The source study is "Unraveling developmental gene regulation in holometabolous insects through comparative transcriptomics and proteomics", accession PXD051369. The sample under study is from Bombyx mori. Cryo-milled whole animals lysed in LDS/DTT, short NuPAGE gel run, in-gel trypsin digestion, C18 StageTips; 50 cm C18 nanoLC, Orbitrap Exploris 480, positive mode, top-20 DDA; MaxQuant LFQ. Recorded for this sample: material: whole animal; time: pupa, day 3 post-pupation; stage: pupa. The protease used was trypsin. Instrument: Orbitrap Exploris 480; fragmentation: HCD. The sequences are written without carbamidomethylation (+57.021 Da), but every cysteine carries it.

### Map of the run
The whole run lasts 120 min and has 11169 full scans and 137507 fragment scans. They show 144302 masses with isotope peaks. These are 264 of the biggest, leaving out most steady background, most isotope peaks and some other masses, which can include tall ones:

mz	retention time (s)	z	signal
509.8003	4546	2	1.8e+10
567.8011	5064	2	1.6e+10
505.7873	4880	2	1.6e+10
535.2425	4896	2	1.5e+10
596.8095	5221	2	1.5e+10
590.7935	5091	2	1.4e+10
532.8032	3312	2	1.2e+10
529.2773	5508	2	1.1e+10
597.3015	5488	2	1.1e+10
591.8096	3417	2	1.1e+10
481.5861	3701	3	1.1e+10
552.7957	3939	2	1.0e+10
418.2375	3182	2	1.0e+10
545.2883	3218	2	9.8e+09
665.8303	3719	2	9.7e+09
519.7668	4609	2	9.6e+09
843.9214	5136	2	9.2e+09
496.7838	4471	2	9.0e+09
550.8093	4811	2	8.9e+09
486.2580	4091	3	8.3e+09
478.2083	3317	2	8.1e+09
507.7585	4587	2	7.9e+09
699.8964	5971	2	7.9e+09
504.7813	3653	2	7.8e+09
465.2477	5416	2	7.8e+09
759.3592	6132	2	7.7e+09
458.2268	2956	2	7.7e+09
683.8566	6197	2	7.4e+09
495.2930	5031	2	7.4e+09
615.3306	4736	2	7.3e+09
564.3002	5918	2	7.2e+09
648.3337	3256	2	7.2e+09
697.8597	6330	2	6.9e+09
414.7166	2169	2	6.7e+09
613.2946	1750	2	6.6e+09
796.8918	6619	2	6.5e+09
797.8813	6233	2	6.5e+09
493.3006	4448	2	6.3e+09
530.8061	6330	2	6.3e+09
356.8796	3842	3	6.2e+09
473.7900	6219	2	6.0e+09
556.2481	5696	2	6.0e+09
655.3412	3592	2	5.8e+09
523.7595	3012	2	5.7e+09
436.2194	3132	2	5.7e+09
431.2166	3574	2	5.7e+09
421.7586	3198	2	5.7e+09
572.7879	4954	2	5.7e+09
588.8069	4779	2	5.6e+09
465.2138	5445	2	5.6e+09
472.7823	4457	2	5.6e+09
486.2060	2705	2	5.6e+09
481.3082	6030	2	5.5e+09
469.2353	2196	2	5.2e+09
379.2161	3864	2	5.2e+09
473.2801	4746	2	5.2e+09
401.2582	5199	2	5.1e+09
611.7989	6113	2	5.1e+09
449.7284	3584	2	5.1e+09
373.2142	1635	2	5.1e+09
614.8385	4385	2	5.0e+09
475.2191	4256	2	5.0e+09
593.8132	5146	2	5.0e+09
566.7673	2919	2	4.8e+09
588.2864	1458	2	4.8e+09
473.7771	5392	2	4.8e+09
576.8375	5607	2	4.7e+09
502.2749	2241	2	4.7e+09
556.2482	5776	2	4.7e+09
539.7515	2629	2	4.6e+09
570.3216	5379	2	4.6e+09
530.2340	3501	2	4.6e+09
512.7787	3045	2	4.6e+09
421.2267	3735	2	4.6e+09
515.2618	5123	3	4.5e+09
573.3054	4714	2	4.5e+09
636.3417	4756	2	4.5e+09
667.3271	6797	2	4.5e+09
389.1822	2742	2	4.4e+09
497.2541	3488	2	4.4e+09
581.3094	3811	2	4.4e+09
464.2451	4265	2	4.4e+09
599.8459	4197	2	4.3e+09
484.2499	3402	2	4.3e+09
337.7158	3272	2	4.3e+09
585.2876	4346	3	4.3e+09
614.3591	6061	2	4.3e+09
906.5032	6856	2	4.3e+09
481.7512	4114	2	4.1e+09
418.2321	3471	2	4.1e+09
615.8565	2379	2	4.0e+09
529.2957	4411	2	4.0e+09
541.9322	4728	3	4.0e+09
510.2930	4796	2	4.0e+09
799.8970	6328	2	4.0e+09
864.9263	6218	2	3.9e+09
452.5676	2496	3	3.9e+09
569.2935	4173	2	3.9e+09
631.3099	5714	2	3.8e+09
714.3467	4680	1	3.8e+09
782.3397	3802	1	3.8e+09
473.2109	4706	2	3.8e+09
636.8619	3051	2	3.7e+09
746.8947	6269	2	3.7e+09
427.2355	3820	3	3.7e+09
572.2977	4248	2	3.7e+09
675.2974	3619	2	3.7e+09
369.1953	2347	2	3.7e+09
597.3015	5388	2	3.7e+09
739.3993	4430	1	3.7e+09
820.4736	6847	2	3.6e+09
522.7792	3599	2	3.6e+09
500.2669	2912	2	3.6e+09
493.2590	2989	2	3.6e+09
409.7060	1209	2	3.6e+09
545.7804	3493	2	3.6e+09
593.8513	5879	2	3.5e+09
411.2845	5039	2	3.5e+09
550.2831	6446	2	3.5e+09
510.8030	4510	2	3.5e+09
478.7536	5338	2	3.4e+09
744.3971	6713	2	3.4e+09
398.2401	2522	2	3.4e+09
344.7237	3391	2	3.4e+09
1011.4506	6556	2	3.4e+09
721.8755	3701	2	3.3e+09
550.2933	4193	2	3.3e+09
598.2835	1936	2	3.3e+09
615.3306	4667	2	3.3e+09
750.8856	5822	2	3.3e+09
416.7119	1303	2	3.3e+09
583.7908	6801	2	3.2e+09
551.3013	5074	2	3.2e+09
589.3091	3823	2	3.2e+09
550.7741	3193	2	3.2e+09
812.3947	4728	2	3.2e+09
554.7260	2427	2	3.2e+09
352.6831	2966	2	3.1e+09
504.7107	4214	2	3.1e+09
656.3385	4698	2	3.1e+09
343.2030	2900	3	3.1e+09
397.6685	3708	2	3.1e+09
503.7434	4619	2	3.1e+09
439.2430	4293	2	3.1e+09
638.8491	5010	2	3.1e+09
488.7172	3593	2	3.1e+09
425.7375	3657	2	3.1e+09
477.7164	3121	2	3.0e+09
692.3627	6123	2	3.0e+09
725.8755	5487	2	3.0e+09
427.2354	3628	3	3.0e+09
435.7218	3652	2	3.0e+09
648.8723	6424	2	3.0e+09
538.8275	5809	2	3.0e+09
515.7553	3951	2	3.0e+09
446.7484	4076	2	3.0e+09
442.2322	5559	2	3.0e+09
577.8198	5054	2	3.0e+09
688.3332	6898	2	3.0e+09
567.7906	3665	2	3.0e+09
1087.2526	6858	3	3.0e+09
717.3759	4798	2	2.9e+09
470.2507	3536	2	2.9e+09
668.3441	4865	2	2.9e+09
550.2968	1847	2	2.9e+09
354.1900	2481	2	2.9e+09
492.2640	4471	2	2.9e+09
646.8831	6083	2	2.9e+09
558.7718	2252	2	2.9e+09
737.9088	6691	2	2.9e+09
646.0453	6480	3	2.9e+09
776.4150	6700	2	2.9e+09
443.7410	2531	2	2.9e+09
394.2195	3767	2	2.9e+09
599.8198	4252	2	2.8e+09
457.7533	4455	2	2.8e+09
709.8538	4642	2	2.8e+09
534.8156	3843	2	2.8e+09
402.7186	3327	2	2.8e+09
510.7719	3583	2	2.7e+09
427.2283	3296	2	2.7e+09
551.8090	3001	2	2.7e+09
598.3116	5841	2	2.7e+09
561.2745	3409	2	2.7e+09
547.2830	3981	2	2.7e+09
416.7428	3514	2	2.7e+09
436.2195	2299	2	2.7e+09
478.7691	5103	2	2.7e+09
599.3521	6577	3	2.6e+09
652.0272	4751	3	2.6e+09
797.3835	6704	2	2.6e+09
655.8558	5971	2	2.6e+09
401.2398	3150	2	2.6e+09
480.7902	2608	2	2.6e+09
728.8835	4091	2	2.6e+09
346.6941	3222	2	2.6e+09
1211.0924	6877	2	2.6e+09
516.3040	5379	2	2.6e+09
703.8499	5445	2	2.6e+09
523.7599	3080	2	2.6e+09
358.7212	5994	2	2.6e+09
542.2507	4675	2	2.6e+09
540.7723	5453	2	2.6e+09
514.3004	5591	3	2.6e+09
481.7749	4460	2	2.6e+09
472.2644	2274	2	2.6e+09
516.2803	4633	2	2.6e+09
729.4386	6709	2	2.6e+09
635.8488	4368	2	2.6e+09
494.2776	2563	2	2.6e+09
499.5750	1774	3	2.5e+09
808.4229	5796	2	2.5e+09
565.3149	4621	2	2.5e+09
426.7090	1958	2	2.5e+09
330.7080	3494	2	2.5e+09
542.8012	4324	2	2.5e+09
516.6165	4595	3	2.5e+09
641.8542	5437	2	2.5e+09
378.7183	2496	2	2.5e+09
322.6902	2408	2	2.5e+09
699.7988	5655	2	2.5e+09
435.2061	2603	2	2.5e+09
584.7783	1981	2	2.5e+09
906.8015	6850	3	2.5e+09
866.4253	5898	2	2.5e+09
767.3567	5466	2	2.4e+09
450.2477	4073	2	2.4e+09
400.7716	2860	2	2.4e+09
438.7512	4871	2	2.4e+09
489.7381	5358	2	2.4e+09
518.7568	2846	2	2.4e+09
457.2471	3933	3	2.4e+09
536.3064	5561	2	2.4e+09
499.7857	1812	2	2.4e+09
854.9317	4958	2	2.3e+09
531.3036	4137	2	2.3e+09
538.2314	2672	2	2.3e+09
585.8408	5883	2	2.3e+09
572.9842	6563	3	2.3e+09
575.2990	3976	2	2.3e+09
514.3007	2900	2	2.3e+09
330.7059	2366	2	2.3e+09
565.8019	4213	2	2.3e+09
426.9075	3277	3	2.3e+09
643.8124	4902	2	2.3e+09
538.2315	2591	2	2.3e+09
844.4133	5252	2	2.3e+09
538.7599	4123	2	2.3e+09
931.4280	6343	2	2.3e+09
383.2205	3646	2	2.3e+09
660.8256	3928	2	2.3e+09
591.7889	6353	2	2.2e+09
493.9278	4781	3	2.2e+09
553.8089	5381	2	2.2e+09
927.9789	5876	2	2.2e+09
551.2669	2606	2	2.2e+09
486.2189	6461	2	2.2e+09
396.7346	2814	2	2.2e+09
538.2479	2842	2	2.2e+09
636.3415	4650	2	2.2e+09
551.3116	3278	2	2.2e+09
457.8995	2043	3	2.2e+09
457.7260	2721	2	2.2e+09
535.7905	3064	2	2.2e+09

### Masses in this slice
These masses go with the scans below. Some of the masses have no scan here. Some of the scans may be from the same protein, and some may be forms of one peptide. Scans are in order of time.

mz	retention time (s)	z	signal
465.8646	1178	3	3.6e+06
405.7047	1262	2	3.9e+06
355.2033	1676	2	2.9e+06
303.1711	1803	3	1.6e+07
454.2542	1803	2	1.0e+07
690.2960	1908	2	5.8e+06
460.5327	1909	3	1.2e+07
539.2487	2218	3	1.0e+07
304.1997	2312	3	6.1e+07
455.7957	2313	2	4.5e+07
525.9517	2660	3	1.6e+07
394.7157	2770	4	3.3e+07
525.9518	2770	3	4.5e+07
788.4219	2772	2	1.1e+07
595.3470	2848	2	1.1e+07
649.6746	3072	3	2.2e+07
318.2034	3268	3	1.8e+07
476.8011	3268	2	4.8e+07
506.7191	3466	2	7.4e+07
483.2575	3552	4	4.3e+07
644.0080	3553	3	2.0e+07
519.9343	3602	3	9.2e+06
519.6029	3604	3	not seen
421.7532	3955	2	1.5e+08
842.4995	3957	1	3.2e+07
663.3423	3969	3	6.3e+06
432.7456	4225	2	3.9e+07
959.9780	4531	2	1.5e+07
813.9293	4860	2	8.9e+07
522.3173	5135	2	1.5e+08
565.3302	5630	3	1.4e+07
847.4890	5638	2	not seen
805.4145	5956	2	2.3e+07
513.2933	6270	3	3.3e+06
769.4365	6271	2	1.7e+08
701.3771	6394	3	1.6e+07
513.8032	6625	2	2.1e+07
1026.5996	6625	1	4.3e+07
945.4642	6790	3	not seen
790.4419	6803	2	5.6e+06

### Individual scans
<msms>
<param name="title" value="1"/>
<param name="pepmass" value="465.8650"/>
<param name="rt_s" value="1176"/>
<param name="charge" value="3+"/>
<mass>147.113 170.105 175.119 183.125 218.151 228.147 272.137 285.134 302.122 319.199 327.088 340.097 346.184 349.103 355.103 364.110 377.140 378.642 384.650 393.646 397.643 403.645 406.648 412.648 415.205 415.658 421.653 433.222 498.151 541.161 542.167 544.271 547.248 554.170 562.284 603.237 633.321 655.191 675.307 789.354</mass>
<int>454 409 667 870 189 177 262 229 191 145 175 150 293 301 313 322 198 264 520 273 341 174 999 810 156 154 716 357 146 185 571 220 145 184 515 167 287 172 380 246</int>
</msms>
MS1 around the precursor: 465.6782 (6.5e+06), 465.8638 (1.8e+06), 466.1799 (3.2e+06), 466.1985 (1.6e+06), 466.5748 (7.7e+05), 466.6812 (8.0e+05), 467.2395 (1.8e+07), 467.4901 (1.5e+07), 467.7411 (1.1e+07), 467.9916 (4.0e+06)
Interpretation: FHM[Oxidation]GNCAENTAK
Conf.: 99%
What each peak is:
ion	m/z
y1	147.113
y2	218.151
b2	285.134
b5++	302.122
y3	319.199
y5-H2O	544.271
y5	562.284
b5	603.237
y6	633.321

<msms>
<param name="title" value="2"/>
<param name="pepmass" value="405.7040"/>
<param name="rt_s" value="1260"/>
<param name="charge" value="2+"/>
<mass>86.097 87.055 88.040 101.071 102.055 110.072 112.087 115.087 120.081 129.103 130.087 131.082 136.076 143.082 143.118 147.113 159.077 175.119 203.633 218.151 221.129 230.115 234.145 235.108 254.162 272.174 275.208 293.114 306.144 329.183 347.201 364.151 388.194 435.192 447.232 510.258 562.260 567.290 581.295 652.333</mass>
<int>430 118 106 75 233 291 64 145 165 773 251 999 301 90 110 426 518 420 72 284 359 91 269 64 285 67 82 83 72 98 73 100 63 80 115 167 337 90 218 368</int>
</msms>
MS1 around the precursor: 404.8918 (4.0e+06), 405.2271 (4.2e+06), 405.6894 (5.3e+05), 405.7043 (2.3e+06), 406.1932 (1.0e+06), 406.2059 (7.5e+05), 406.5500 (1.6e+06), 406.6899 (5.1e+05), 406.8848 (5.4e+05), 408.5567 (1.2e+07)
Interpretation: SAAAYEAK
Conf.: 99%
What each peak is:
ion	m/z
immonium E	102.055
internal AA-CO	115.087
y1-H2O	129.103
y1-NH3	130.087
a2	131.082
immonium Y	136.076
internal AA	143.082
y1	147.113
b2	159.077
y2	218.151
b3	230.115
internal AY	235.108
internal YE	293.114
internal AAY	306.144
y3-H2O	329.183
internal AYE	364.151
internal AAYE	435.192
y4	510.258
y5	581.295
y6	652.333

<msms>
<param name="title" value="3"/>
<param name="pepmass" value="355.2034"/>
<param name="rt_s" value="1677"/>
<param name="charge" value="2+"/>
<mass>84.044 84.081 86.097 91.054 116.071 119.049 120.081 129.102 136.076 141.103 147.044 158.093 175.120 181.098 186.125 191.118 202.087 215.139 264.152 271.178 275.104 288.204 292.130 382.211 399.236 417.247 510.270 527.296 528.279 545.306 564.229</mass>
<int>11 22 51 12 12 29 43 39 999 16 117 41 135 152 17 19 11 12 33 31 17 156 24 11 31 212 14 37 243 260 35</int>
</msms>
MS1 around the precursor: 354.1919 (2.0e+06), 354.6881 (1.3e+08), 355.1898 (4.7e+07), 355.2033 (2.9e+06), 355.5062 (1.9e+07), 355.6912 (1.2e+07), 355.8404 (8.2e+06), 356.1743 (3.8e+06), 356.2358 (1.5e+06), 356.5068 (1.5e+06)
Interpretation: no peptide assigned

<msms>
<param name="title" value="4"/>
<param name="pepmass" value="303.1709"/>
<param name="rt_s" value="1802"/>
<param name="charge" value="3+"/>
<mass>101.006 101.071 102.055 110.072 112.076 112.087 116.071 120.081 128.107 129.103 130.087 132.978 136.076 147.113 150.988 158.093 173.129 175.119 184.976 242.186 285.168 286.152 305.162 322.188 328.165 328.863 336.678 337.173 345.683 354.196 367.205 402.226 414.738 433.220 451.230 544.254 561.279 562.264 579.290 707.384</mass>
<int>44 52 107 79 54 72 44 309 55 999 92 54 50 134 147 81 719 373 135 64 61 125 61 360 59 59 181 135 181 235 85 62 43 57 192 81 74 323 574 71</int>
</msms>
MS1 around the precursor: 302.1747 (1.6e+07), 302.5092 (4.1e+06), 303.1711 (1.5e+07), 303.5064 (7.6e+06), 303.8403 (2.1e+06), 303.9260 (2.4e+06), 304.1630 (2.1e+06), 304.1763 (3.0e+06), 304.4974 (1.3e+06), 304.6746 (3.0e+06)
Interpretation: SLKQEFR
Conf.: 99%
What each peak is:
ion	m/z
immonium Q	101.071
immonium E	102.055
immonium R-NH3	112.087
immonium F	120.081
y1-NH3	158.093
a2	173.129
y1	175.119
internal LK	242.186
y2-NH3	305.162
y2	322.188
y5-NH3++	345.683
y5++	354.196
y6-NH3++	402.226
y3-H2O	433.220
y3	451.230
y4-H2O	561.279
y4-NH3	562.264
y4	579.290
y5	707.384

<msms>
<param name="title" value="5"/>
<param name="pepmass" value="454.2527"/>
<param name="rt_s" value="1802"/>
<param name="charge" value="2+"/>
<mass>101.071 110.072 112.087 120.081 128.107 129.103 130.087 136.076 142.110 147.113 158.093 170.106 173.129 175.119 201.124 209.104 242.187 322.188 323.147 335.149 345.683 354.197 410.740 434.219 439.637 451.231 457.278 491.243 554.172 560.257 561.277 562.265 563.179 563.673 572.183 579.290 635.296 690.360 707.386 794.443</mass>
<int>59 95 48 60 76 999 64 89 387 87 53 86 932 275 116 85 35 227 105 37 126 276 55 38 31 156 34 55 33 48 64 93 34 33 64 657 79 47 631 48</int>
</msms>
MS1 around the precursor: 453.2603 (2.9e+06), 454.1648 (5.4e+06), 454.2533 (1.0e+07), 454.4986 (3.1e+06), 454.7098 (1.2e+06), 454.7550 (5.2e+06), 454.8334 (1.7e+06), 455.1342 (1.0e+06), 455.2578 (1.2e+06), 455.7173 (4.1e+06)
The same neutral mass as scan 4, at another charge and at about the same time. Recurring here: that scan's y1, y2, y3, y4, y5 and y5++.
Interpretation: SLKQEFR
Conf.: 99%
What each peak is:
ion	m/z
immonium Q	101.071
immonium R-NH3	112.087
immonium F	120.081
y1-NH3	158.093
a2	173.129
y1	175.119
b2	201.124
internal LK	242.187
y2	322.188
y5-NH3++	345.683
y5++	354.197
y6++	410.740
y3	451.231
b4	457.278
y4-H2O	561.277
y4-NH3	562.265
y4	579.290
y5-NH3	690.360
y5	707.386

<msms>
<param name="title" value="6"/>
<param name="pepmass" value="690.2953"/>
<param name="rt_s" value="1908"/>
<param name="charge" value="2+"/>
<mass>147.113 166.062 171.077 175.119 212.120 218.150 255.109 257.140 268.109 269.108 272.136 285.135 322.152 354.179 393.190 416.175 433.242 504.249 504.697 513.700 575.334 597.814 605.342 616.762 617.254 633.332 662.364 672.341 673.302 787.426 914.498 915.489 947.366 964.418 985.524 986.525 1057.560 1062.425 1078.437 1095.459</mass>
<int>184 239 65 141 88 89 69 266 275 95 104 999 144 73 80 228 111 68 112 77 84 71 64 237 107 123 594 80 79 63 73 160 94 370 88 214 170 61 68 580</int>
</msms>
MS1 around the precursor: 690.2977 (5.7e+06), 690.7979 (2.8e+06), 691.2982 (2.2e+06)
Relative to scan 1, the neutral mass is about 16.00 Da lighter. The peaks in common include scan 1's b2, y1 and y2.
Interpretation: FHMGNCAENTAK
Conf.: 99%
What each peak is:
ion	m/z
y1	147.113
y2	218.150
a2	257.140
internal HM	269.108
b2	285.135
b3	416.175
y4	433.242
y11++	616.762
y9	964.418
y10-NH3	1078.437
y10	1095.459

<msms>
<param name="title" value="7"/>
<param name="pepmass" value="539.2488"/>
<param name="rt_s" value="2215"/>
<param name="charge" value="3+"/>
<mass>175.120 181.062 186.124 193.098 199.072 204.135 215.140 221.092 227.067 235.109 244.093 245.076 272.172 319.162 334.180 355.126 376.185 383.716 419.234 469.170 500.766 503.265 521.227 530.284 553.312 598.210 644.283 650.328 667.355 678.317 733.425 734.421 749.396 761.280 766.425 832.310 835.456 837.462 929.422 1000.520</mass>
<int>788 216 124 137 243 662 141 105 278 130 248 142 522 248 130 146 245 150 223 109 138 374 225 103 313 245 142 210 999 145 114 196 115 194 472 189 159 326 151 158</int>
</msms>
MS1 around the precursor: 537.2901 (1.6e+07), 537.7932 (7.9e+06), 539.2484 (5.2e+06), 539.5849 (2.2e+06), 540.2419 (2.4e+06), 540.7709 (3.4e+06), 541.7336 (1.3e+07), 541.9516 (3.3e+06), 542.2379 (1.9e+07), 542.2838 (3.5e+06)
Interpretation: QDQDEYAVNSYKR
Conf.: 99%
What each peak is:
ion	m/z
y1	175.120
b2-NH3	227.067
internal YA	235.109
b2	244.093
internal DE	245.076
y5++	334.180
b3-NH3	355.126
y6++	383.716
y7++	419.234
b4-H2O	469.170
y8++	500.766
y4	553.312
b5-H2O	598.210
y5-NH3	650.328
y5	667.355
y11-NH3++	678.317
y6-NH3	749.396
b6-H2O	761.280
y6	766.425
b7-H2O	832.310
y7	837.462
y8	1000.520

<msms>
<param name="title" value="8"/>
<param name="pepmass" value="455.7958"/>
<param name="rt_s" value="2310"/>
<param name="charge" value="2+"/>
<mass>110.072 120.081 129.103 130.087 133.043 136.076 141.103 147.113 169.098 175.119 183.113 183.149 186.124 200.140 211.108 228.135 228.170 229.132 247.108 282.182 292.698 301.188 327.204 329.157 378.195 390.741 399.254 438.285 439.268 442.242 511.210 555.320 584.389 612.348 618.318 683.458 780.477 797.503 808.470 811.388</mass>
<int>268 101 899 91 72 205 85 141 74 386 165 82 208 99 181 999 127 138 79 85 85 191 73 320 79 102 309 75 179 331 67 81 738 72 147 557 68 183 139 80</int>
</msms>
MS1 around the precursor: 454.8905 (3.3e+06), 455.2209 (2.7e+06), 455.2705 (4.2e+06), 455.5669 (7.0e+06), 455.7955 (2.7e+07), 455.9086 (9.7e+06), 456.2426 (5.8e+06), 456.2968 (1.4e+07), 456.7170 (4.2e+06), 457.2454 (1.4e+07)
Interpretation: LNVKPIAR
Conf.: 95%
What each peak is:
ion	m/z
y1	175.119
a2	200.140
b2-NH3	211.108
b2	228.135
internal VK	228.170
y2-NH3	229.132
internal PIA	282.182
y5++	292.698
b3	327.204
y7-NH3++	390.741
y7++	399.254
y4-H2O	438.285
y4-NH3	439.268
y5	584.389
y6	683.458
y7-NH3	780.477
y7	797.503

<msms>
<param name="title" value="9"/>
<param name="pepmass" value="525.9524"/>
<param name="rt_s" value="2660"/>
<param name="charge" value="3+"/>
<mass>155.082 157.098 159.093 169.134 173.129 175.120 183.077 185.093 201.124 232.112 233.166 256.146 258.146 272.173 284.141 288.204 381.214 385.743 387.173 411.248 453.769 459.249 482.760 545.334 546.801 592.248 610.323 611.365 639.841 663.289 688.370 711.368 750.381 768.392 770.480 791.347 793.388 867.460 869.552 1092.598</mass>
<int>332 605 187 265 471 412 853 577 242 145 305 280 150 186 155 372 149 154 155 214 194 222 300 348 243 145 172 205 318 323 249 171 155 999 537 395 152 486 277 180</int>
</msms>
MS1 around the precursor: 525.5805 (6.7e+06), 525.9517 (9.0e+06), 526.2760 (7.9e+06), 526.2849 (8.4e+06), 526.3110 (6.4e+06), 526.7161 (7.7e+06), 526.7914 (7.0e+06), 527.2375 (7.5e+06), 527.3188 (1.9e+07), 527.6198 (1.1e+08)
Interpretation: VTPWAN[Deamidated]GRPAHLQK
Conf.: 70%
Other candidates: something unlisted 30%
What each peak is:
ion	m/z
immonium W	159.093
a2	173.129
b2	201.124
y2-NH3	258.146
y8++	453.769
y12+++	459.249
y10++	546.801
y11++	639.841
y12++	688.370
y10	1092.598

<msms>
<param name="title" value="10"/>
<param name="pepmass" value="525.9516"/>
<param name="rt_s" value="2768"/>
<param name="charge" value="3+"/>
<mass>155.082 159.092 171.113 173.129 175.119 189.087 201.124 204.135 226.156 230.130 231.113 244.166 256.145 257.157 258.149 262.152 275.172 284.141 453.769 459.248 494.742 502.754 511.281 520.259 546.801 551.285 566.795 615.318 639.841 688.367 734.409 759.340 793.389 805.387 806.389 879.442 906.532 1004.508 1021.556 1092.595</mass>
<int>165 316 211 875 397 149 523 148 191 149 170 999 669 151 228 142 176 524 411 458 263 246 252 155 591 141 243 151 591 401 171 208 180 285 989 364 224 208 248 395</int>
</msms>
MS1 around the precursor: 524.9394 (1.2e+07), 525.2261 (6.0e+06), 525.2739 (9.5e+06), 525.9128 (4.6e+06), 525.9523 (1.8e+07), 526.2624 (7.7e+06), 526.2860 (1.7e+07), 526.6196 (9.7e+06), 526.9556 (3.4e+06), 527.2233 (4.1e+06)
Interpretation: VTPWAN[Deamidated]GRPAHLQK
Conf.: 90%
What each peak is:
ion	m/z
immonium W	159.092
a2	173.129
b2	201.124
internal PW-CO	256.145
y2-NH3	258.149
y2	275.172
internal PW	284.141
y8++	453.769
y12+++	459.248
y9++	511.281
y10++	546.801
y11++	639.841
y12++	688.367
y8	906.532
y9	1021.556
y10	1092.595

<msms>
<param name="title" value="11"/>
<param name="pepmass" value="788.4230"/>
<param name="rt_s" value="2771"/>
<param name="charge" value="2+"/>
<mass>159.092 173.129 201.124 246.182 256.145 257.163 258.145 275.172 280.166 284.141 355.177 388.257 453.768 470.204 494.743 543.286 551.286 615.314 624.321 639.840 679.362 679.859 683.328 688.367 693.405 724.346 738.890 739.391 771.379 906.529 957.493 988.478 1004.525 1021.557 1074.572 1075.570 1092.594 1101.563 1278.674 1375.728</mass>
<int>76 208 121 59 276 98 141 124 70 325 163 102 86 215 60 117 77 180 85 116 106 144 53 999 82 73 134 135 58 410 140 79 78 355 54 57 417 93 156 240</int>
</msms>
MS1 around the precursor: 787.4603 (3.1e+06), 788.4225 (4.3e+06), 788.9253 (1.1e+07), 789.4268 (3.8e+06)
The same neutral mass as scan 10, in a different charge state and at about the same time. The peaks in common include scan 10's b2, y2, y8, y8++, y9, y10, y11++ and y12++.
Interpretation: VTPWAN[Deamidated]GRPAHLQK
Conf.: 99%
What each peak is:
ion	m/z
immonium W	159.092
a2	173.129
b2	201.124
internal PW-CO	256.145
y2-H2O	257.163
y2-NH3	258.145
y2	275.172
b3-H2O	280.166
internal PW	284.141
internal PWA	355.177
y3	388.257
y8++	453.768
internal PWAN[Deamidated]	470.204
y11++	639.840
y12-NH3++	679.859
internal PWAN[Deamidated]GR	683.328
y12++	688.367
y6	693.405
y13++	738.890
y13++ isotope	739.391
y8	906.529
y9-NH3	1004.525
y9	1021.557
y10-NH3	1075.570
y10	1092.594
y11	1278.674
y12	1375.728

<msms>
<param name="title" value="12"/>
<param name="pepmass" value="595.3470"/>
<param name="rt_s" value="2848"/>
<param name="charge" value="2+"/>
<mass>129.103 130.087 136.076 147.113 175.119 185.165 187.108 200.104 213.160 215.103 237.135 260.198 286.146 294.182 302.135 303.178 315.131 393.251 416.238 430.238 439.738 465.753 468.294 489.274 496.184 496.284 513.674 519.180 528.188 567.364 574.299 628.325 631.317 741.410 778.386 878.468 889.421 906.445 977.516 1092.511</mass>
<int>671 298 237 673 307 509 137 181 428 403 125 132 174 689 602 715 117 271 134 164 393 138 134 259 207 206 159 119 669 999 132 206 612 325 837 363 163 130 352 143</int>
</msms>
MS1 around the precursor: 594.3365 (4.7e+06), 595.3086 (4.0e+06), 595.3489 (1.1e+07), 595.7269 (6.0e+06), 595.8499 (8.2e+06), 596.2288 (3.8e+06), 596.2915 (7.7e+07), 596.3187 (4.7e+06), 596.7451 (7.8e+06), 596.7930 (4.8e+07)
Interpretation: IVVHLCHALK
Conf.: 99%
What each peak is:
ion	m/z
y1-H2O	129.103
y1-NH3	130.087
y1	147.113
a2	185.165
b2	213.160
y2	260.198
b7++	430.238
y7++	439.738
b8++	465.753
y4	468.294
y8++	489.274
y5	628.325
y6	741.410
y7	878.468

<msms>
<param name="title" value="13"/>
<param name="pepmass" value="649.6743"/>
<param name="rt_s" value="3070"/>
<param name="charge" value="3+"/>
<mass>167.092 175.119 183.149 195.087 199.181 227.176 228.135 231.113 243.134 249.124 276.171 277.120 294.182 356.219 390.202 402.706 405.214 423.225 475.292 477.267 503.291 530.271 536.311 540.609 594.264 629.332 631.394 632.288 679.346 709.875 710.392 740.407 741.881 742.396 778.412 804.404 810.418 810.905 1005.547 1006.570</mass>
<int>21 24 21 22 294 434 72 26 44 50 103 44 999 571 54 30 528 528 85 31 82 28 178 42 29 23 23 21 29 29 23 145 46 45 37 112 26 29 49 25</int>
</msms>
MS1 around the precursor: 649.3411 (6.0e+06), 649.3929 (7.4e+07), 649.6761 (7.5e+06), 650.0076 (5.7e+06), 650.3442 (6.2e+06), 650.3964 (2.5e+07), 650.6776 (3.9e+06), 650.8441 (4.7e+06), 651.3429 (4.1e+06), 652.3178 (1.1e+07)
Interpretation: INVHGGAVSLGHPIGM[Oxidation]SGAR isolated at M+1
Conf.: 90%
What each peak is:
ion	m/z
y1	175.119
b2	228.135
y4	390.202
y8++	402.706
y6-CH4SO	530.271
y17+++	540.609
y6	594.264
y16-CH4SO++	709.875
y8-CH4SO	740.407
y16++	741.881
y17-CH4SO++	778.412
y8	804.404
y17++	810.418
b11	1005.547

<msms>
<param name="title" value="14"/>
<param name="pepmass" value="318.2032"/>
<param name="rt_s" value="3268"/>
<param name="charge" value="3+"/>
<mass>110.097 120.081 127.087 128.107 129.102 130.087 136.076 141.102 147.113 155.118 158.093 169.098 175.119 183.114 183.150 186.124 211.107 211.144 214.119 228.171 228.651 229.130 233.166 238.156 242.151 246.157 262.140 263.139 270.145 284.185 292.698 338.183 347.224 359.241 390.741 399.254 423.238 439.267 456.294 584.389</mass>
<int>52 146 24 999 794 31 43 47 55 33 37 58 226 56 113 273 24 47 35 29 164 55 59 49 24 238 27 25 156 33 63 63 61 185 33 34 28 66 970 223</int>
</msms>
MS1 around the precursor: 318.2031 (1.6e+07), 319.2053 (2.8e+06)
Compared with scan 8, the neutral mass is about 42.01 Da heavier. The peaks in common include that scan's y1, y5, y5++ and y7++. Shifted by that mass: that scan's b2 to 270.145.
Interpretation: [Acetyl]-LNVKPIAR
Conf.: 90%
What each peak is:
ion	m/z
a1	128.107
y1-NH3	158.093
y1	175.119
internal PI-CO	183.150
internal NV-CO	186.124
internal PI	211.144
internal NV	214.119
internal VK	228.171
y4++	228.651
y2-NH3	229.130
a2	242.151
y2	246.157
b2	270.145
y5-NH3++	284.185
y5++	292.698
y3	359.241
y7-NH3++	390.741
y7++	399.254
y4-NH3	439.267
y4	456.294
y5	584.389

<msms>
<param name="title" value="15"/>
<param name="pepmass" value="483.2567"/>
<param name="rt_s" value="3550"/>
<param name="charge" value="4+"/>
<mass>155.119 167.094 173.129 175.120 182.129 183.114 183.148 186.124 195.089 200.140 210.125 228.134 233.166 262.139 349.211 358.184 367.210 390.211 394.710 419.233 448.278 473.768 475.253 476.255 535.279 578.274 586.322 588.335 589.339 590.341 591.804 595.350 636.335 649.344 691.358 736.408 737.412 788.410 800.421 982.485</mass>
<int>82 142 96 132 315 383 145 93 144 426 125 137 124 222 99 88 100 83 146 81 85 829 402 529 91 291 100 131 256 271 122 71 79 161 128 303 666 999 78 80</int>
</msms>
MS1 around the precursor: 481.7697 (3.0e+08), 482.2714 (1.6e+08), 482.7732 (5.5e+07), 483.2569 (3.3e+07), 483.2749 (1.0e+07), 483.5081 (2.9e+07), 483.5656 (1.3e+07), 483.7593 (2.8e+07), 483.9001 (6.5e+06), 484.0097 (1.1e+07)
Interpretation: INVHGGAVSLGHPIGMSGAR
Conf.: 99%
What each peak is:
ion	m/z
y1	175.120
a2	200.140
b2-H2O	210.125
b2	228.134
y4	390.211
y8++	394.710
y17+++	535.279
y6	578.274
y12++	591.804
b7	649.344
y7	691.358
y8	788.410
y10	982.485

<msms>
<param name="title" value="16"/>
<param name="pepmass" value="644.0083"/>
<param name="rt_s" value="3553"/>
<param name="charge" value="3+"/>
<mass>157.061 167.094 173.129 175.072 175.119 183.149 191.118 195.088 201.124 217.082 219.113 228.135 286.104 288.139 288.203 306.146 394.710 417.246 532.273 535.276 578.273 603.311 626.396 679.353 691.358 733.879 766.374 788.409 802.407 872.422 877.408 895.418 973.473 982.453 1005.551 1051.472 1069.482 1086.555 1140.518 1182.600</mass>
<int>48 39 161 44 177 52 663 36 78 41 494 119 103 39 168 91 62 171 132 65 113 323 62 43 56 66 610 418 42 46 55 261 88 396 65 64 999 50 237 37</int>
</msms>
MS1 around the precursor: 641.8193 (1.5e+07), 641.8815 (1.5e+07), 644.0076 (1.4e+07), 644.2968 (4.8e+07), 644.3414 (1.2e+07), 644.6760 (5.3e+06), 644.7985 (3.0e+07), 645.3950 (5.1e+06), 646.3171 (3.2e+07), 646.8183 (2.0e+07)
The same neutral mass as scan 15, in a different charge state and at about the same time. The peaks in common include scan 15's b2, y1, y6, y7, y8, y8++ and y17+++.
Interpretation: INVHGGAVSLGHPIGMSGAR
Conf.: 90%
What each peak is:
ion	m/z
y1	175.119
b2	228.135
y8++	394.710
y17+++	535.276
y6	578.273
y7	691.358
y16++	733.879
y8	788.409
y17++	802.407
b11	1005.551
y12	1182.600
Looks chimeric with: FASSEYADELR, charge 2, m/z 644.30; its peaks: b2 219.113, y2 288.203, b3 306.146, y3 417.246, y4 532.273, y5 603.311, y6 766.374, y7 895.418, y8 982.453, y9 1069.482, y10 1140.518

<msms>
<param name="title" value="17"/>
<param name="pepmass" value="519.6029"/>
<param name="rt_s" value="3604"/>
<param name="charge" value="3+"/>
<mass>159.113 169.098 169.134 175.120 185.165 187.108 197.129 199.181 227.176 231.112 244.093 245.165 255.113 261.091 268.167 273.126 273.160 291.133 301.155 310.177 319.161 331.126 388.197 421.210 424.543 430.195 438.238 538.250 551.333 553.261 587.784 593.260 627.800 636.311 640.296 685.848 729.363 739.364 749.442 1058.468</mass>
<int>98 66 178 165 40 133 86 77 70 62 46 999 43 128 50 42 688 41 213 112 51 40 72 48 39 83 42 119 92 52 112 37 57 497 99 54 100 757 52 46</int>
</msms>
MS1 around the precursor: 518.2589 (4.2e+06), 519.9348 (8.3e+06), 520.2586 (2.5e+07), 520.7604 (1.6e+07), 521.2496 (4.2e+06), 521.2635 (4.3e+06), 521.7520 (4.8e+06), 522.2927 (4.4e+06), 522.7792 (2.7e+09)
Interpretation: VSVPVNADEEWRR
Conf.: 90%
What each peak is:
ion	m/z
a2	159.113
b2-H2O	169.098
y1	175.120
b2	187.108
b3-H2O	268.167
y5++	388.197
y10+++	424.543
y8++	538.250
y9++	587.784
y10-NH3++	627.800
y10++	636.311
y11++	685.848
y12++	729.363
y8-NH3	1058.468

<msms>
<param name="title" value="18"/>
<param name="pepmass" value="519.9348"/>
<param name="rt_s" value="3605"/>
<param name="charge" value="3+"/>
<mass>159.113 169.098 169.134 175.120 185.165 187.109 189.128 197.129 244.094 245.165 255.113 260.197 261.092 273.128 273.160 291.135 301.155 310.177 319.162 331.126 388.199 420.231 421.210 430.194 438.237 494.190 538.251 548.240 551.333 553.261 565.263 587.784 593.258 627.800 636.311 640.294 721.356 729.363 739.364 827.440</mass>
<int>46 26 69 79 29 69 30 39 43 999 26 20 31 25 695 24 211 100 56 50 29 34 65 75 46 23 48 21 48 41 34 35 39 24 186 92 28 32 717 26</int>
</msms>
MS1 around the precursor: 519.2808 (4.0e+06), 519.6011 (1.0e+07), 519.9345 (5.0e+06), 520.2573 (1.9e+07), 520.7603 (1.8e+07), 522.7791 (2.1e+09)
Interpretation: VSVPVNADEEWRR isolated at M+1
Conf.: 90%
What each peak is:
ion	m/z
a2	159.113
b2-H2O	169.098
y1	175.120
b2	187.109
y5++	388.199
y8++	538.251
y9++	587.784
y10-NH3++	627.800
y10++	636.311
y12++	729.363

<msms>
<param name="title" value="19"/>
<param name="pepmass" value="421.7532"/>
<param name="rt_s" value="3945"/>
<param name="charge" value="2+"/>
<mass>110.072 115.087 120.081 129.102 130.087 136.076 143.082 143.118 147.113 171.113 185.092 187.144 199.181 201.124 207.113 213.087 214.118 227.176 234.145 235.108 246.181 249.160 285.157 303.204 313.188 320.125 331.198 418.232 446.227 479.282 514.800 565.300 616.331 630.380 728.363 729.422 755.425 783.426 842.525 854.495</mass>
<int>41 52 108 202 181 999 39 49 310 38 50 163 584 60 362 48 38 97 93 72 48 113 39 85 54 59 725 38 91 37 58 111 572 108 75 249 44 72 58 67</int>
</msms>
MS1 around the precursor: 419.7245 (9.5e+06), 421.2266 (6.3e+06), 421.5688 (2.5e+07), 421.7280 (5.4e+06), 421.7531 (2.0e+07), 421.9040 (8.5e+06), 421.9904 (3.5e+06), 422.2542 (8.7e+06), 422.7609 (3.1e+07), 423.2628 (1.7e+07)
Interpretation: LLGLDPSK
Conf.: 99%
What each peak is:
ion	m/z
y1-H2O	129.102
y1-NH3	130.087
internal LG-CO	143.118
y1	147.113
internal LG	171.113
internal PS	185.092
a2	199.181
internal DP	213.087
b2	227.176
y2	234.145
y3-H2O	313.188
y3	331.198
y4	446.227
y6	616.331
y7	729.422

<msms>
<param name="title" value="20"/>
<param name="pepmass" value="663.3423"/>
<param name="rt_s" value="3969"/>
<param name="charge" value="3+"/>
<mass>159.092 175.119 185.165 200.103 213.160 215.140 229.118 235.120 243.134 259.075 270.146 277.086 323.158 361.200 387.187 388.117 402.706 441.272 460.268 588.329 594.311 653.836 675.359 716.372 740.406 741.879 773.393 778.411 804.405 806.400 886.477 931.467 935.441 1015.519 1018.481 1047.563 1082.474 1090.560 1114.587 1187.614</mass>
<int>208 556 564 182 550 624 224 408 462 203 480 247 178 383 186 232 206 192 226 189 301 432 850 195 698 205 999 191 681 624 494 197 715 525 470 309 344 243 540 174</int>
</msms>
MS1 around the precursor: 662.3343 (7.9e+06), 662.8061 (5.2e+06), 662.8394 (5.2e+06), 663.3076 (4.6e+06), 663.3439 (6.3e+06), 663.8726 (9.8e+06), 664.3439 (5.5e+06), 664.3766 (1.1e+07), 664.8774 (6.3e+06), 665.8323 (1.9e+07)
Interpretation: [Acetyl]-INVHGGAVSLGHPIGM[Oxidation]SGAR
Conf.: 35%
Other candidates: something unlisted 65%
What each peak is:
ion	m/z
y1	175.119
b2	270.146
y8++	402.706
y8-CH4SO	740.406
y16++	741.879
b8-NH3	773.393
y8	804.405
b11	1047.563

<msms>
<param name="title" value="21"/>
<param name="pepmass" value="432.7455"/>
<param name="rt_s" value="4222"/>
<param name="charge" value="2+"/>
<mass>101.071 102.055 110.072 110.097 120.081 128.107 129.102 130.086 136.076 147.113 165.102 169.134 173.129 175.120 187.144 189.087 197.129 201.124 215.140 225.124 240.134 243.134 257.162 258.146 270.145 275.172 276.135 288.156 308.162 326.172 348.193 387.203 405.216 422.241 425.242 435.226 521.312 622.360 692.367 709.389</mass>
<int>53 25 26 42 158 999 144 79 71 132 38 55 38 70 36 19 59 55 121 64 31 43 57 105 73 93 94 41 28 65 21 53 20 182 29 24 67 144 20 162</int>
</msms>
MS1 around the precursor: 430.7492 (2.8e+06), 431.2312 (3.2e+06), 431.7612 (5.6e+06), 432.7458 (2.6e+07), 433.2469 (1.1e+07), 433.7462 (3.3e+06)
Interpretation: [Acetyl]-LSTVFQK
Conf.: 85%
Other candidates: something unlisted 15%
What each peak is:
ion	m/z
immonium Q	101.071
immonium F	120.081
a1	128.107
y1-H2O	129.102
y1-NH3	130.086
y1	147.113
internal TV-CO	173.129
internal ST	189.087
internal TV	201.124
a2	215.140
b2-H2O	225.124
b2	243.134
y2-H2O	257.162
y2-NH3	258.146
internal STV-H2O	270.145
y2	275.172
internal FQ	276.135
internal STV	288.156
b3-H2O	326.172
internal TVF	348.193
y3-NH3	405.216
y3	422.241
b4-H2O	425.242
internal STVF	435.226
y4	521.312
y5	622.360
y6-NH3	692.367
y6	709.389

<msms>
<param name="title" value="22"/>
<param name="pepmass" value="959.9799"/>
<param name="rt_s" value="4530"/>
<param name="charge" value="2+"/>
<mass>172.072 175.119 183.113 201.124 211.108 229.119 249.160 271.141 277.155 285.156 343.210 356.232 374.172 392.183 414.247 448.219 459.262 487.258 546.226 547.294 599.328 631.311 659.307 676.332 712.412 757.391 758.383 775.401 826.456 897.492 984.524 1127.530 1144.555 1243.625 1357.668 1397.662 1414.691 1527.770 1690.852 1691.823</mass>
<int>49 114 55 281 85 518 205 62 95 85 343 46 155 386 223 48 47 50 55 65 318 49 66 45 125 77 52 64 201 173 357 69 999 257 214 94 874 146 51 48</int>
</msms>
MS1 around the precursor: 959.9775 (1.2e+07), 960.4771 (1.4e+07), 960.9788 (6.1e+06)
Interpretation: EVYIGNVCSANLGQAPAR
Conf.: 99%
What each peak is:
ion	m/z
internal GN	172.072
y1	175.119
a2	201.124
b2-H2O	211.108
b2	229.119
internal YI-CO	249.160
internal GNV	271.141
internal YI	277.155
internal IGN	285.156
y3	343.210
b3-H2O	374.172
b3	392.183
y4	414.247
internal YIGN	448.219
b4-H2O	487.258
y6	599.328
b6-NH3	659.307
b6	676.332
y7	712.412
b7-H2O	757.391
b7	775.401
y8	826.456
y9	897.492
y10	984.524
y11-NH3	1127.530
y11	1144.555
y12	1243.625
y13	1357.668
y14-NH3	1397.662
y14	1414.691
y15	1527.770
y16	1690.852

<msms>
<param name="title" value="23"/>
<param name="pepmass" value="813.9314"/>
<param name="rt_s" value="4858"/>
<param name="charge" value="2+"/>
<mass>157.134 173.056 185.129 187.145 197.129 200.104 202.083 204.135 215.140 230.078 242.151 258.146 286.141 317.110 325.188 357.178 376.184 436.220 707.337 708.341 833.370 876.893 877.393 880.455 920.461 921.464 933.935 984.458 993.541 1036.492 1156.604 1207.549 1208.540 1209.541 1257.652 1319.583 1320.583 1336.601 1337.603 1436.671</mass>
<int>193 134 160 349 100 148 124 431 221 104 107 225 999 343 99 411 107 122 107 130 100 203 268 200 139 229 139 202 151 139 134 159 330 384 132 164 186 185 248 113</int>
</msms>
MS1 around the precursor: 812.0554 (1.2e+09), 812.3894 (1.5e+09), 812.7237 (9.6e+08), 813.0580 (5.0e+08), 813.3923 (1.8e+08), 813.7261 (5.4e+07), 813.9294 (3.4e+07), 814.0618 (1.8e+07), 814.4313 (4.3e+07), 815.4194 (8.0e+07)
Interpretation: QAGLTYINYSNIAAK
Conf.: 90%
What each peak is:
ion	m/z
b2	200.104
y8	880.455
y9	993.541
y10	1156.604
y11	1257.652

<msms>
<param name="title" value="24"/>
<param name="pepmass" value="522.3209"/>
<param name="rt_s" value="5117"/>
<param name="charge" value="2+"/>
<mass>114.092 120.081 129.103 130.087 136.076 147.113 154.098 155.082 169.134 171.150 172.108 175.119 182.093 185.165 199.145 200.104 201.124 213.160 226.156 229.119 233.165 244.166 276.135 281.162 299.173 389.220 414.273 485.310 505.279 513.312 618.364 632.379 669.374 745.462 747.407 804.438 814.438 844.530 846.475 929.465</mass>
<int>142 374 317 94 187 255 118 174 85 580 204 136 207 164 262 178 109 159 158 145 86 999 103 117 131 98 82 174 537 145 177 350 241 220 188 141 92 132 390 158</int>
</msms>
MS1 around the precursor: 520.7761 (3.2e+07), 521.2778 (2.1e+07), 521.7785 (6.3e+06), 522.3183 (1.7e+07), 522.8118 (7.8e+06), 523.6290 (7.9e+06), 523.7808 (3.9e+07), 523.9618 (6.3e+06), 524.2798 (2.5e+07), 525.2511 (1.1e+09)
Interpretation: QAVIFAGLPK
Conf.: 90%
What each peak is:
ion	m/z
immonium F	120.081
y1-H2O	129.103
y1-NH3	130.087
y1	147.113
a2	172.108
b2-H2O	182.093
internal VI-CO	185.165
b2	200.104
internal VI	213.160
y2-H2O	226.156
y2	244.166
internal FAG	276.135
b3-H2O	281.162
b3	299.173
internal IFAG	389.220
y4	414.273
y5	485.310
precursor-H2O++	513.312
y6	632.379
b7-H2O	669.374
y7	745.462
y8	844.530

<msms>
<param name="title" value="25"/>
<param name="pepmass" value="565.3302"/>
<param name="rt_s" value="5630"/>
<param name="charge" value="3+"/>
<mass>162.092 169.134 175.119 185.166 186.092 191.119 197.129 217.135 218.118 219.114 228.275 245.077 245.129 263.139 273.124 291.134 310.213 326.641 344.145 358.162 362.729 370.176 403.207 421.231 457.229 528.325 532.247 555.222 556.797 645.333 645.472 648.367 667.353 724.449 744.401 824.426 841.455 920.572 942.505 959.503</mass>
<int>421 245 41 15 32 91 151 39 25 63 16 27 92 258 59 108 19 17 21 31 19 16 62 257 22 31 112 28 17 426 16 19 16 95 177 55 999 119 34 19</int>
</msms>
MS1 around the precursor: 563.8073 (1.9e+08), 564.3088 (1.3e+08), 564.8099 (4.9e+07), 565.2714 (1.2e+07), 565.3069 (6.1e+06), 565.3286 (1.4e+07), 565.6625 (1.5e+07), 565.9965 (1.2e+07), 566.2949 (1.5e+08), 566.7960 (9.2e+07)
Interpretation: AFVDELVPVPVPQKR
Conf.: 90%
What each peak is:
ion	m/z
y1	175.119
a2	191.119
b2	219.114
y6++	362.729
y4	528.325
y6	724.449
y8	920.572

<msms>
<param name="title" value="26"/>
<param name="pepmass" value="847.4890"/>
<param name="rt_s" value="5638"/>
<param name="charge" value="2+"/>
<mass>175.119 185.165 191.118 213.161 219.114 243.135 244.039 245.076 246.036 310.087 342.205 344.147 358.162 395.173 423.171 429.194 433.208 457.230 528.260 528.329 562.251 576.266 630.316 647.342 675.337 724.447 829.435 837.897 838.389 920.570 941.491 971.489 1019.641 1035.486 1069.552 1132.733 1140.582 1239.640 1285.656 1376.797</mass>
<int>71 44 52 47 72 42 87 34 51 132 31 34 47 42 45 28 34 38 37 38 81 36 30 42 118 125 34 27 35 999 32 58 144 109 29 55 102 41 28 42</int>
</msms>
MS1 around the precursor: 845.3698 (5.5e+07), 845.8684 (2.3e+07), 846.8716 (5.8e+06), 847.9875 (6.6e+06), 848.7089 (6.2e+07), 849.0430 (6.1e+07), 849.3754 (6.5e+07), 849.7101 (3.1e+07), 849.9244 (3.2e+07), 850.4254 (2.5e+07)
The same neutral mass as scan 25, at another charge and at about the same time. The peaks in common include that scan's b2, y1, y4, y6 and y8.
Interpretation: AFVDELVPVPVPQKR
Conf.: 99%
What each peak is:
ion	m/z
y1	175.119
internal LV-CO	185.165
a2	191.118
internal LV	213.161
b2	219.114
internal EL	243.135
internal DE	245.076
internal ELV	342.205
internal VDE	344.147
internal DEL	358.162
b4	433.208
internal VDEL	457.230
y4	528.329
b5	562.251
a6	647.342
b6	675.337
y6	724.447
y8	920.570
y9	1019.641
y10	1132.733
y12	1376.797

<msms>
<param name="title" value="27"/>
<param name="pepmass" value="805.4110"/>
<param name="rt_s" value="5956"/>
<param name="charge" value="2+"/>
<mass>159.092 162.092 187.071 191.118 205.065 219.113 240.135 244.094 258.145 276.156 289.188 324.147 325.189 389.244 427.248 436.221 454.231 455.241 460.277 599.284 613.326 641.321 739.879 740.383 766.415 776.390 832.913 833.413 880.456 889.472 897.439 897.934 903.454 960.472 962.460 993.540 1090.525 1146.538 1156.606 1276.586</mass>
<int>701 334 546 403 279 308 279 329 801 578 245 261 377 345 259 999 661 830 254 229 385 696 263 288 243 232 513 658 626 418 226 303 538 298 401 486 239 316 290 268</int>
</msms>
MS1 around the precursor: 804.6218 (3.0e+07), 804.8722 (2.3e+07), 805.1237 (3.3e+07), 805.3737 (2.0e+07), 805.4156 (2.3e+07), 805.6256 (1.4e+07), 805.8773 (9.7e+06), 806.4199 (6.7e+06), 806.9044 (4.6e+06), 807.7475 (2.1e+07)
Compared with scan 23, this peptide measures about 17.04 Da lighter. Shared peaks include that scan's y8, y9 and y10.
Interpretation: [Gln->pyro-Glu]-QAGLTYINYSNIAAK
Conf.: 90%
What each peak is:
ion	m/z
y3	289.188
b5-H2O	436.221
b5	454.231
b6-H2O	599.284
y7	766.415
y8	880.456
y9	993.540
y10	1156.606

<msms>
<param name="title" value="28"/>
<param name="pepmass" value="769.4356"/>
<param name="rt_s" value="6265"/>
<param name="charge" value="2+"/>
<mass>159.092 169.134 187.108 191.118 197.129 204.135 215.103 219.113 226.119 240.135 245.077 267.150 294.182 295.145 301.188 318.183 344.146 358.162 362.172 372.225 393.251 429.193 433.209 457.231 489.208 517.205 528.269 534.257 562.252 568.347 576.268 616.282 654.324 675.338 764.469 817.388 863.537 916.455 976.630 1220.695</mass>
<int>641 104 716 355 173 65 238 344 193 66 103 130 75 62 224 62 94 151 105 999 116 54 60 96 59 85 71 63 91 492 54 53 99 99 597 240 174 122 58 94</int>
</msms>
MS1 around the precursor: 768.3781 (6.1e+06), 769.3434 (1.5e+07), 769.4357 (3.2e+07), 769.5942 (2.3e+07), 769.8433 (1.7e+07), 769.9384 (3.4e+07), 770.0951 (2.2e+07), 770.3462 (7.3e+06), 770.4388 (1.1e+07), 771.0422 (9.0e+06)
Against scan 26, the neutral mass is about 156.11 Da lighter. Shared peaks include that scan's b2, b4, b5 and b6. Moved by the same mass: scan 26's y4 to 372.225 (y3 here), y6 to 568.347 (y5 here), y8 to 764.469 (y7 here), y9 to 863.537 (y8 here), y10 to 976.630 (y9 here).
Interpretation: AFVDELVPVPVPQK
Conf.: 99%
What each peak is:
ion	m/z
internal VP-CO	169.134
internal VD-CO	187.108
a2	191.118
internal VP	197.129
internal VD	215.103
b2	219.113
internal PQ	226.119
internal DE	245.077
internal PVP	294.182
b3	318.183
internal VDE	344.146
internal DEL	358.162
internal FVD	362.172
y3	372.225
internal VPVP	393.251
b4	433.209
internal VDEL	457.231
a5	534.257
b5	562.252
y5	568.347
b6	675.338
y7	764.469
y8	863.537
y9	976.630
y11	1220.695

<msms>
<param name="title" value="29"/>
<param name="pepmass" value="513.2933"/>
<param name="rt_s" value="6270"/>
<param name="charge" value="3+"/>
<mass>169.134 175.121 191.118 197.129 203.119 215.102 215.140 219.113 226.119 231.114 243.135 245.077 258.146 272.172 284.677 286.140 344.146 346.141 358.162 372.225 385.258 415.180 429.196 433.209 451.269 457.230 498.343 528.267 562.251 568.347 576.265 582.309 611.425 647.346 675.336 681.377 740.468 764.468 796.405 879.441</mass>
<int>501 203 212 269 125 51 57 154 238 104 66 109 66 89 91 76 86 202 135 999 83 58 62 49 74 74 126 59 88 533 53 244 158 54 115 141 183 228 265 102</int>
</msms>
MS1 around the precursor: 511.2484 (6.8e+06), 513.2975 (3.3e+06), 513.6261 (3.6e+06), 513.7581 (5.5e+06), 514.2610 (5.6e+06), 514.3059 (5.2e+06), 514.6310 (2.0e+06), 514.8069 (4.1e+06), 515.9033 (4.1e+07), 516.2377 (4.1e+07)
Same neutral mass as scan 28, at another charge and at about the same time. Recurring here: scan 28's b2, b4, b5, b6, y3, y5 and y7.
Interpretation: AFVDELVPVPVPQK
Conf.: 99%
What each peak is:
ion	m/z
a2	191.118
b2	219.113
y2-NH3	258.146
y5++	284.677
internal VDE	344.146
internal DEL	358.162
y3	372.225
b4	433.209
internal VDEL	457.230
b5	562.251
y5	568.347
a6	647.346
b6	675.336
y7	764.468

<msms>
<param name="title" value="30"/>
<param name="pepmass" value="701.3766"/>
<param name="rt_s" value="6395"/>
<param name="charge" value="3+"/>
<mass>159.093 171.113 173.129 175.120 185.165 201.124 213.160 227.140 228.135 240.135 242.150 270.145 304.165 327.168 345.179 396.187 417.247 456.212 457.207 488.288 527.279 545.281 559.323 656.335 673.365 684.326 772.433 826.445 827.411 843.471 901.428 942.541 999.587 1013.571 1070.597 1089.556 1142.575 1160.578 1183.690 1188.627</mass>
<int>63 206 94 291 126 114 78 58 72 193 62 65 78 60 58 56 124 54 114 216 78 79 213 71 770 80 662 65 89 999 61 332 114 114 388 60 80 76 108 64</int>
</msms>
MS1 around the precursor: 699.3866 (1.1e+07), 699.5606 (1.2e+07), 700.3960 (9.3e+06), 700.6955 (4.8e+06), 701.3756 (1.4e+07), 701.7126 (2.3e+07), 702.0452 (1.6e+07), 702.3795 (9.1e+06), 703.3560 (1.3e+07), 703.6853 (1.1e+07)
Interpretation: GSLSSLSASELGAVAVNAAIER
Conf.: 99%
What each peak is:
ion	m/z
internal LG	171.113
internal SL-CO	173.129
y1	175.120
internal SL	201.124
internal GAV	228.135
b3-H2O	240.135
internal LGA	242.150
y2	304.165
b4-H2O	327.168
b4	345.179
y3	417.247
y4	488.288
b6-H2O	527.279
y5	559.323
y6-NH3	656.335
y6	673.365
y7	772.433
y8-NH3	826.445
y8	843.471
b10-H2O	901.428
y9	942.541
y10	1013.571
y11	1070.597
b12	1089.556
b13-H2O	1142.575
b13	1160.578
y12	1183.690

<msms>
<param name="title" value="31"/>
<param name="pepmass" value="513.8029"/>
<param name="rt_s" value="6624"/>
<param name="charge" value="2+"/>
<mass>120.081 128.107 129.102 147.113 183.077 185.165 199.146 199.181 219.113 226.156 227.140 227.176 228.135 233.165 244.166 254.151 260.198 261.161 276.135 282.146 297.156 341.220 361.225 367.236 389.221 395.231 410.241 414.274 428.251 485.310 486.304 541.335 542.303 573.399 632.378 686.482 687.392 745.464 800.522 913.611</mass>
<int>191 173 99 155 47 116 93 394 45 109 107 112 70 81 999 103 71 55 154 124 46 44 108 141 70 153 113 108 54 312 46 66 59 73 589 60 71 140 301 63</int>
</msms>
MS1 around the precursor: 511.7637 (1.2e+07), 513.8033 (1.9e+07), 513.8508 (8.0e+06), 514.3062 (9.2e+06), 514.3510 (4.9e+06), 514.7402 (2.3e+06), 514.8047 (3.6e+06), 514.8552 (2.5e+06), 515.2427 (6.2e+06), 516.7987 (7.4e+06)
Compared with scan 24, this peptide measures about 17.04 Da lighter. The peaks in common include scan 24's y1, y2, y4, y5, y6 and y7.
Interpretation: [Gln->pyro-Glu]-QAVIFAGLPK
Conf.: 99%
What each peak is:
ion	m/z
immonium F	120.081
y1-H2O	129.102
y1	147.113
b2	183.077
internal FA	219.113
y2-H2O	226.156
y2-NH3	227.140
internal IF-CO	233.165
y2	244.166
a3	254.151
internal IF	261.161
internal FAG	276.135
b3	282.146
a4	367.236
internal IFAG	389.221
b4	395.231
y4	414.274
y5	485.310
b5	542.303
y6	632.378
y7	745.464
Looks chimeric with: LLNLSLILK, charge 2, m/z 513.85; its peaks: b2 227.176, y2 260.198, b3 341.220, b5 541.335, y5 573.399, y6 686.482, y7 800.522, y8 913.611

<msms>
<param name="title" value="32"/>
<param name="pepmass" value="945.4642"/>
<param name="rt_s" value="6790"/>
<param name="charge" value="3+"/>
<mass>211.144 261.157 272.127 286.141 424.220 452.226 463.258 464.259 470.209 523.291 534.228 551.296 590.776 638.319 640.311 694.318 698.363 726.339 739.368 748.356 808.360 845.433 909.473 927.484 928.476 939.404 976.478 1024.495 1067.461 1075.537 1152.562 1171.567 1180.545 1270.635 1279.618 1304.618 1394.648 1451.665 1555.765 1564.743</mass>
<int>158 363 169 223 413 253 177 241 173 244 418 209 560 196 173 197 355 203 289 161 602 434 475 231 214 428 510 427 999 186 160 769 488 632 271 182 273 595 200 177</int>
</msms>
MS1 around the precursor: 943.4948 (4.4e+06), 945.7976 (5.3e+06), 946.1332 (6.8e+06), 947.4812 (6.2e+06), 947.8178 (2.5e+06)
Interpretation: RGETSYGGMQLVDGIVFDGLTDVYNK
Conf.: 99%
What each peak is:
ion	m/z
y2	261.157
internal VDG	272.127
internal DGI	286.141
y3	424.220
b9++	470.209
y4	523.291
b10++	534.228
b11++	590.776
y5	638.319
b12++	640.311
b6	694.318
b14++	726.339
y6	739.368
b8	808.360
y8	909.473
b9	939.404
y9	1024.495
b10	1067.461
y21++	1152.562
y10	1171.567
b11	1180.545
y11	1270.635
b12	1279.618
b13	1394.648
b14	1451.665
y14	1555.765
b15	1564.743

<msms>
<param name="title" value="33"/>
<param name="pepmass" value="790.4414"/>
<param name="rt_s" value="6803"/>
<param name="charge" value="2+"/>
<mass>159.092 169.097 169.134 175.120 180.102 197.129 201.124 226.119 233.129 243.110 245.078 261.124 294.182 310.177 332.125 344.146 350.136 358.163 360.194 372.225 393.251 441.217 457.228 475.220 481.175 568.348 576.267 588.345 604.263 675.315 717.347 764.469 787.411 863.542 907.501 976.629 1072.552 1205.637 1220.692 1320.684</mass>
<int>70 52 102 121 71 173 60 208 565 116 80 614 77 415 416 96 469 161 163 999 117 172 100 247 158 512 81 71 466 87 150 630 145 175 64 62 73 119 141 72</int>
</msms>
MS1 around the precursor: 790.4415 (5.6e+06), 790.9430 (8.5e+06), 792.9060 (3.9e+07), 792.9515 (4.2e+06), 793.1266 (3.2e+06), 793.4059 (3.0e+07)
Against scan 29, this peptide measures about 42.01 Da heavier. The peaks in common include scan 29's y3, y5 and y7. Moved by the same mass: that scan's b2 to 261.124, b4 to 475.220, b5 to 604.263, b6 to 717.347.
Interpretation: [Acetyl]-AFVDELVPVPVPQK
Conf.: 90%
What each peak is:
ion	m/z
internal VP-CO	169.134
internal VP	197.129
internal PQ	226.119
a2	233.129
internal DE	245.078
b2	261.124
internal PVP	294.182
internal VDE	344.146
internal DEL	358.163
b3	360.194
y3	372.225
internal VPVP	393.251
internal VDEL	457.228
b4	475.220
y5	568.348
a5	576.267
b5	604.263
b6	717.347
y7	764.469
y8	863.542
y9	976.629
y11	1220.692

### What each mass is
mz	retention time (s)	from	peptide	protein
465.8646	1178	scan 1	FHM[Oxidation]GNCAENTAK	acetyl-CoA C-acetyltransferase (A5A797)
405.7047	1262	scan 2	SAAAYEAK	acetyl-CoA C-acetyltransferase (A5A797)
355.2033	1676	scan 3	unlabelled	-
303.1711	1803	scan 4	SLKQEFR	Protein stunted-like (A0A8R2R742)
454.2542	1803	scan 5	SLKQEFR	Protein stunted-like (A0A8R2R742)
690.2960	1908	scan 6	FHMGNCAENTAK	acetyl-CoA C-acetyltransferase (A5A797)
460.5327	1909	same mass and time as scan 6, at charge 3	FHMGNCAENTAK	acetyl-CoA C-acetyltransferase (A5A797)
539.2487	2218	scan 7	QDQDEYAVNSYKR	acetyl-CoA C-acetyltransferase (A5A797)
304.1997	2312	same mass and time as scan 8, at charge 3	LNVKPIAR	acetyl-CoA C-acetyltransferase (A5A797)
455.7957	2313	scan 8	LNVKPIAR	acetyl-CoA C-acetyltransferase (A5A797)
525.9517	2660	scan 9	VTPWAN[Deamidated]GRPAHLQK (uncertain)	Protein stunted-like (A0A8R2R742), if the peptide is right
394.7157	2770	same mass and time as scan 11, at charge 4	VTPWAN[Deamidated]GRPAHLQK	Protein stunted-like (A0A8R2R742)
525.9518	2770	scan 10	VTPWAN[Deamidated]GRPAHLQK	Protein stunted-like (A0A8R2R742)
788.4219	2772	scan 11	VTPWAN[Deamidated]GRPAHLQK	Protein stunted-like (A0A8R2R742)
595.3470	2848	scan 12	IVVHLCHALK	acetyl-CoA C-acetyltransferase (A5A797)
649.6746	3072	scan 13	INVHGGAVSLGHPIGM[Oxidation]SGAR isolated at M+1	acetyl-CoA C-acetyltransferase (A5A797)
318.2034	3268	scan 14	[Acetyl]-LNVKPIAR	acetyl-CoA C-acetyltransferase (A5A797)
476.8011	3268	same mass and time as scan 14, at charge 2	[Acetyl]-LNVKPIAR	acetyl-CoA C-acetyltransferase (A5A797)
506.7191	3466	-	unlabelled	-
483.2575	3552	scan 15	INVHGGAVSLGHPIGMSGAR	acetyl-CoA C-acetyltransferase (A5A797)
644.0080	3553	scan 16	INVHGGAVSLGHPIGMSGAR	acetyl-CoA C-acetyltransferase (A5A797)
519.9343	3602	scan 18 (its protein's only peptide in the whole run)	VSVPVNADEEWRR isolated at M+1	K Homology domain-containing protein (A0A8R2AL38) (rests on one peptide)
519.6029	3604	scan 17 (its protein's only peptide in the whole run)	VSVPVNADEEWRR	K Homology domain-containing protein (A0A8R2AL38) (rests on one peptide)
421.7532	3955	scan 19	LLGLDPSK	acetyl-CoA C-acetyltransferase (A5A797)
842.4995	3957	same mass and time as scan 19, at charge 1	LLGLDPSK	acetyl-CoA C-acetyltransferase (A5A797)
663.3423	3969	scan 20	[Acetyl]-INVHGGAVSLGHPIGM[Oxidation]SGAR (only a guess)	acetyl-CoA C-acetyltransferase (A5A797), if the peptide is right
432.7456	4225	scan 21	[Acetyl]-LSTVFQK	acetyl-CoA C-acetyltransferase (A5A797)
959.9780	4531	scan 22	EVYIGNVCSANLGQAPAR	acetyl-CoA C-acetyltransferase (A5A797)
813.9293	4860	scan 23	QAGLTYINYSNIAAK	Protein stunted-like (A0A8R2R742)
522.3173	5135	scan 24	QAVIFAGLPK	acetyl-CoA C-acetyltransferase (A5A797)
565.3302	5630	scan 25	AFVDELVPVPVPQKR	acetyl-CoA C-acetyltransferase (A5A797)
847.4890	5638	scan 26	AFVDELVPVPVPQKR	acetyl-CoA C-acetyltransferase (A5A797)
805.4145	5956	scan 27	[Gln->pyro-Glu]-QAGLTYINYSNIAAK	Protein stunted-like (A0A8R2R742)
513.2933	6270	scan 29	AFVDELVPVPVPQK	acetyl-CoA C-acetyltransferase (A5A797)
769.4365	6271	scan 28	AFVDELVPVPVPQK	acetyl-CoA C-acetyltransferase (A5A797)
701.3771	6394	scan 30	GSLSSLSASELGAVAVNAAIER	acetyl-CoA C-acetyltransferase (A5A797)
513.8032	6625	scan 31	[Gln->pyro-Glu]-QAVIFAGLPK	acetyl-CoA C-acetyltransferase (A5A797)
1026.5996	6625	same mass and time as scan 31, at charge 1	[Gln->pyro-Glu]-QAVIFAGLPK	acetyl-CoA C-acetyltransferase (A5A797)
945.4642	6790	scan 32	RGETSYGGMQLVDGIVFDGLTDVYNK	acetyl-CoA C-acetyltransferase (A5A797)
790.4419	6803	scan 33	[Acetyl]-AFVDELVPVPVPQK	acetyl-CoA C-acetyltransferase (A5A797)

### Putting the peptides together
- Scans 1, 2, 6, 7, 8, 12, 13, 14, 15, 16, 19, 21, 22, 24, 25, 26, 28, 29, 30, 31, 32 and 33: 14 peptides of acetyl-CoA C-acetyltransferase (AACT_Bm, A5A797). These scans cover residues 6-27, 37-64, 114-151, 158-193, 216-222, 253-260 and 315-352 of its 376 residues. Scan 20 may belong here too.
- Scans 4, 5, 10, 11, 23 and 27: 3 peptides of Protein stunted-like (A0A8R2R742). These scans cover residues 6-20, 25-31 and 44-57 of its 61 residues. Scan 9 may belong here too.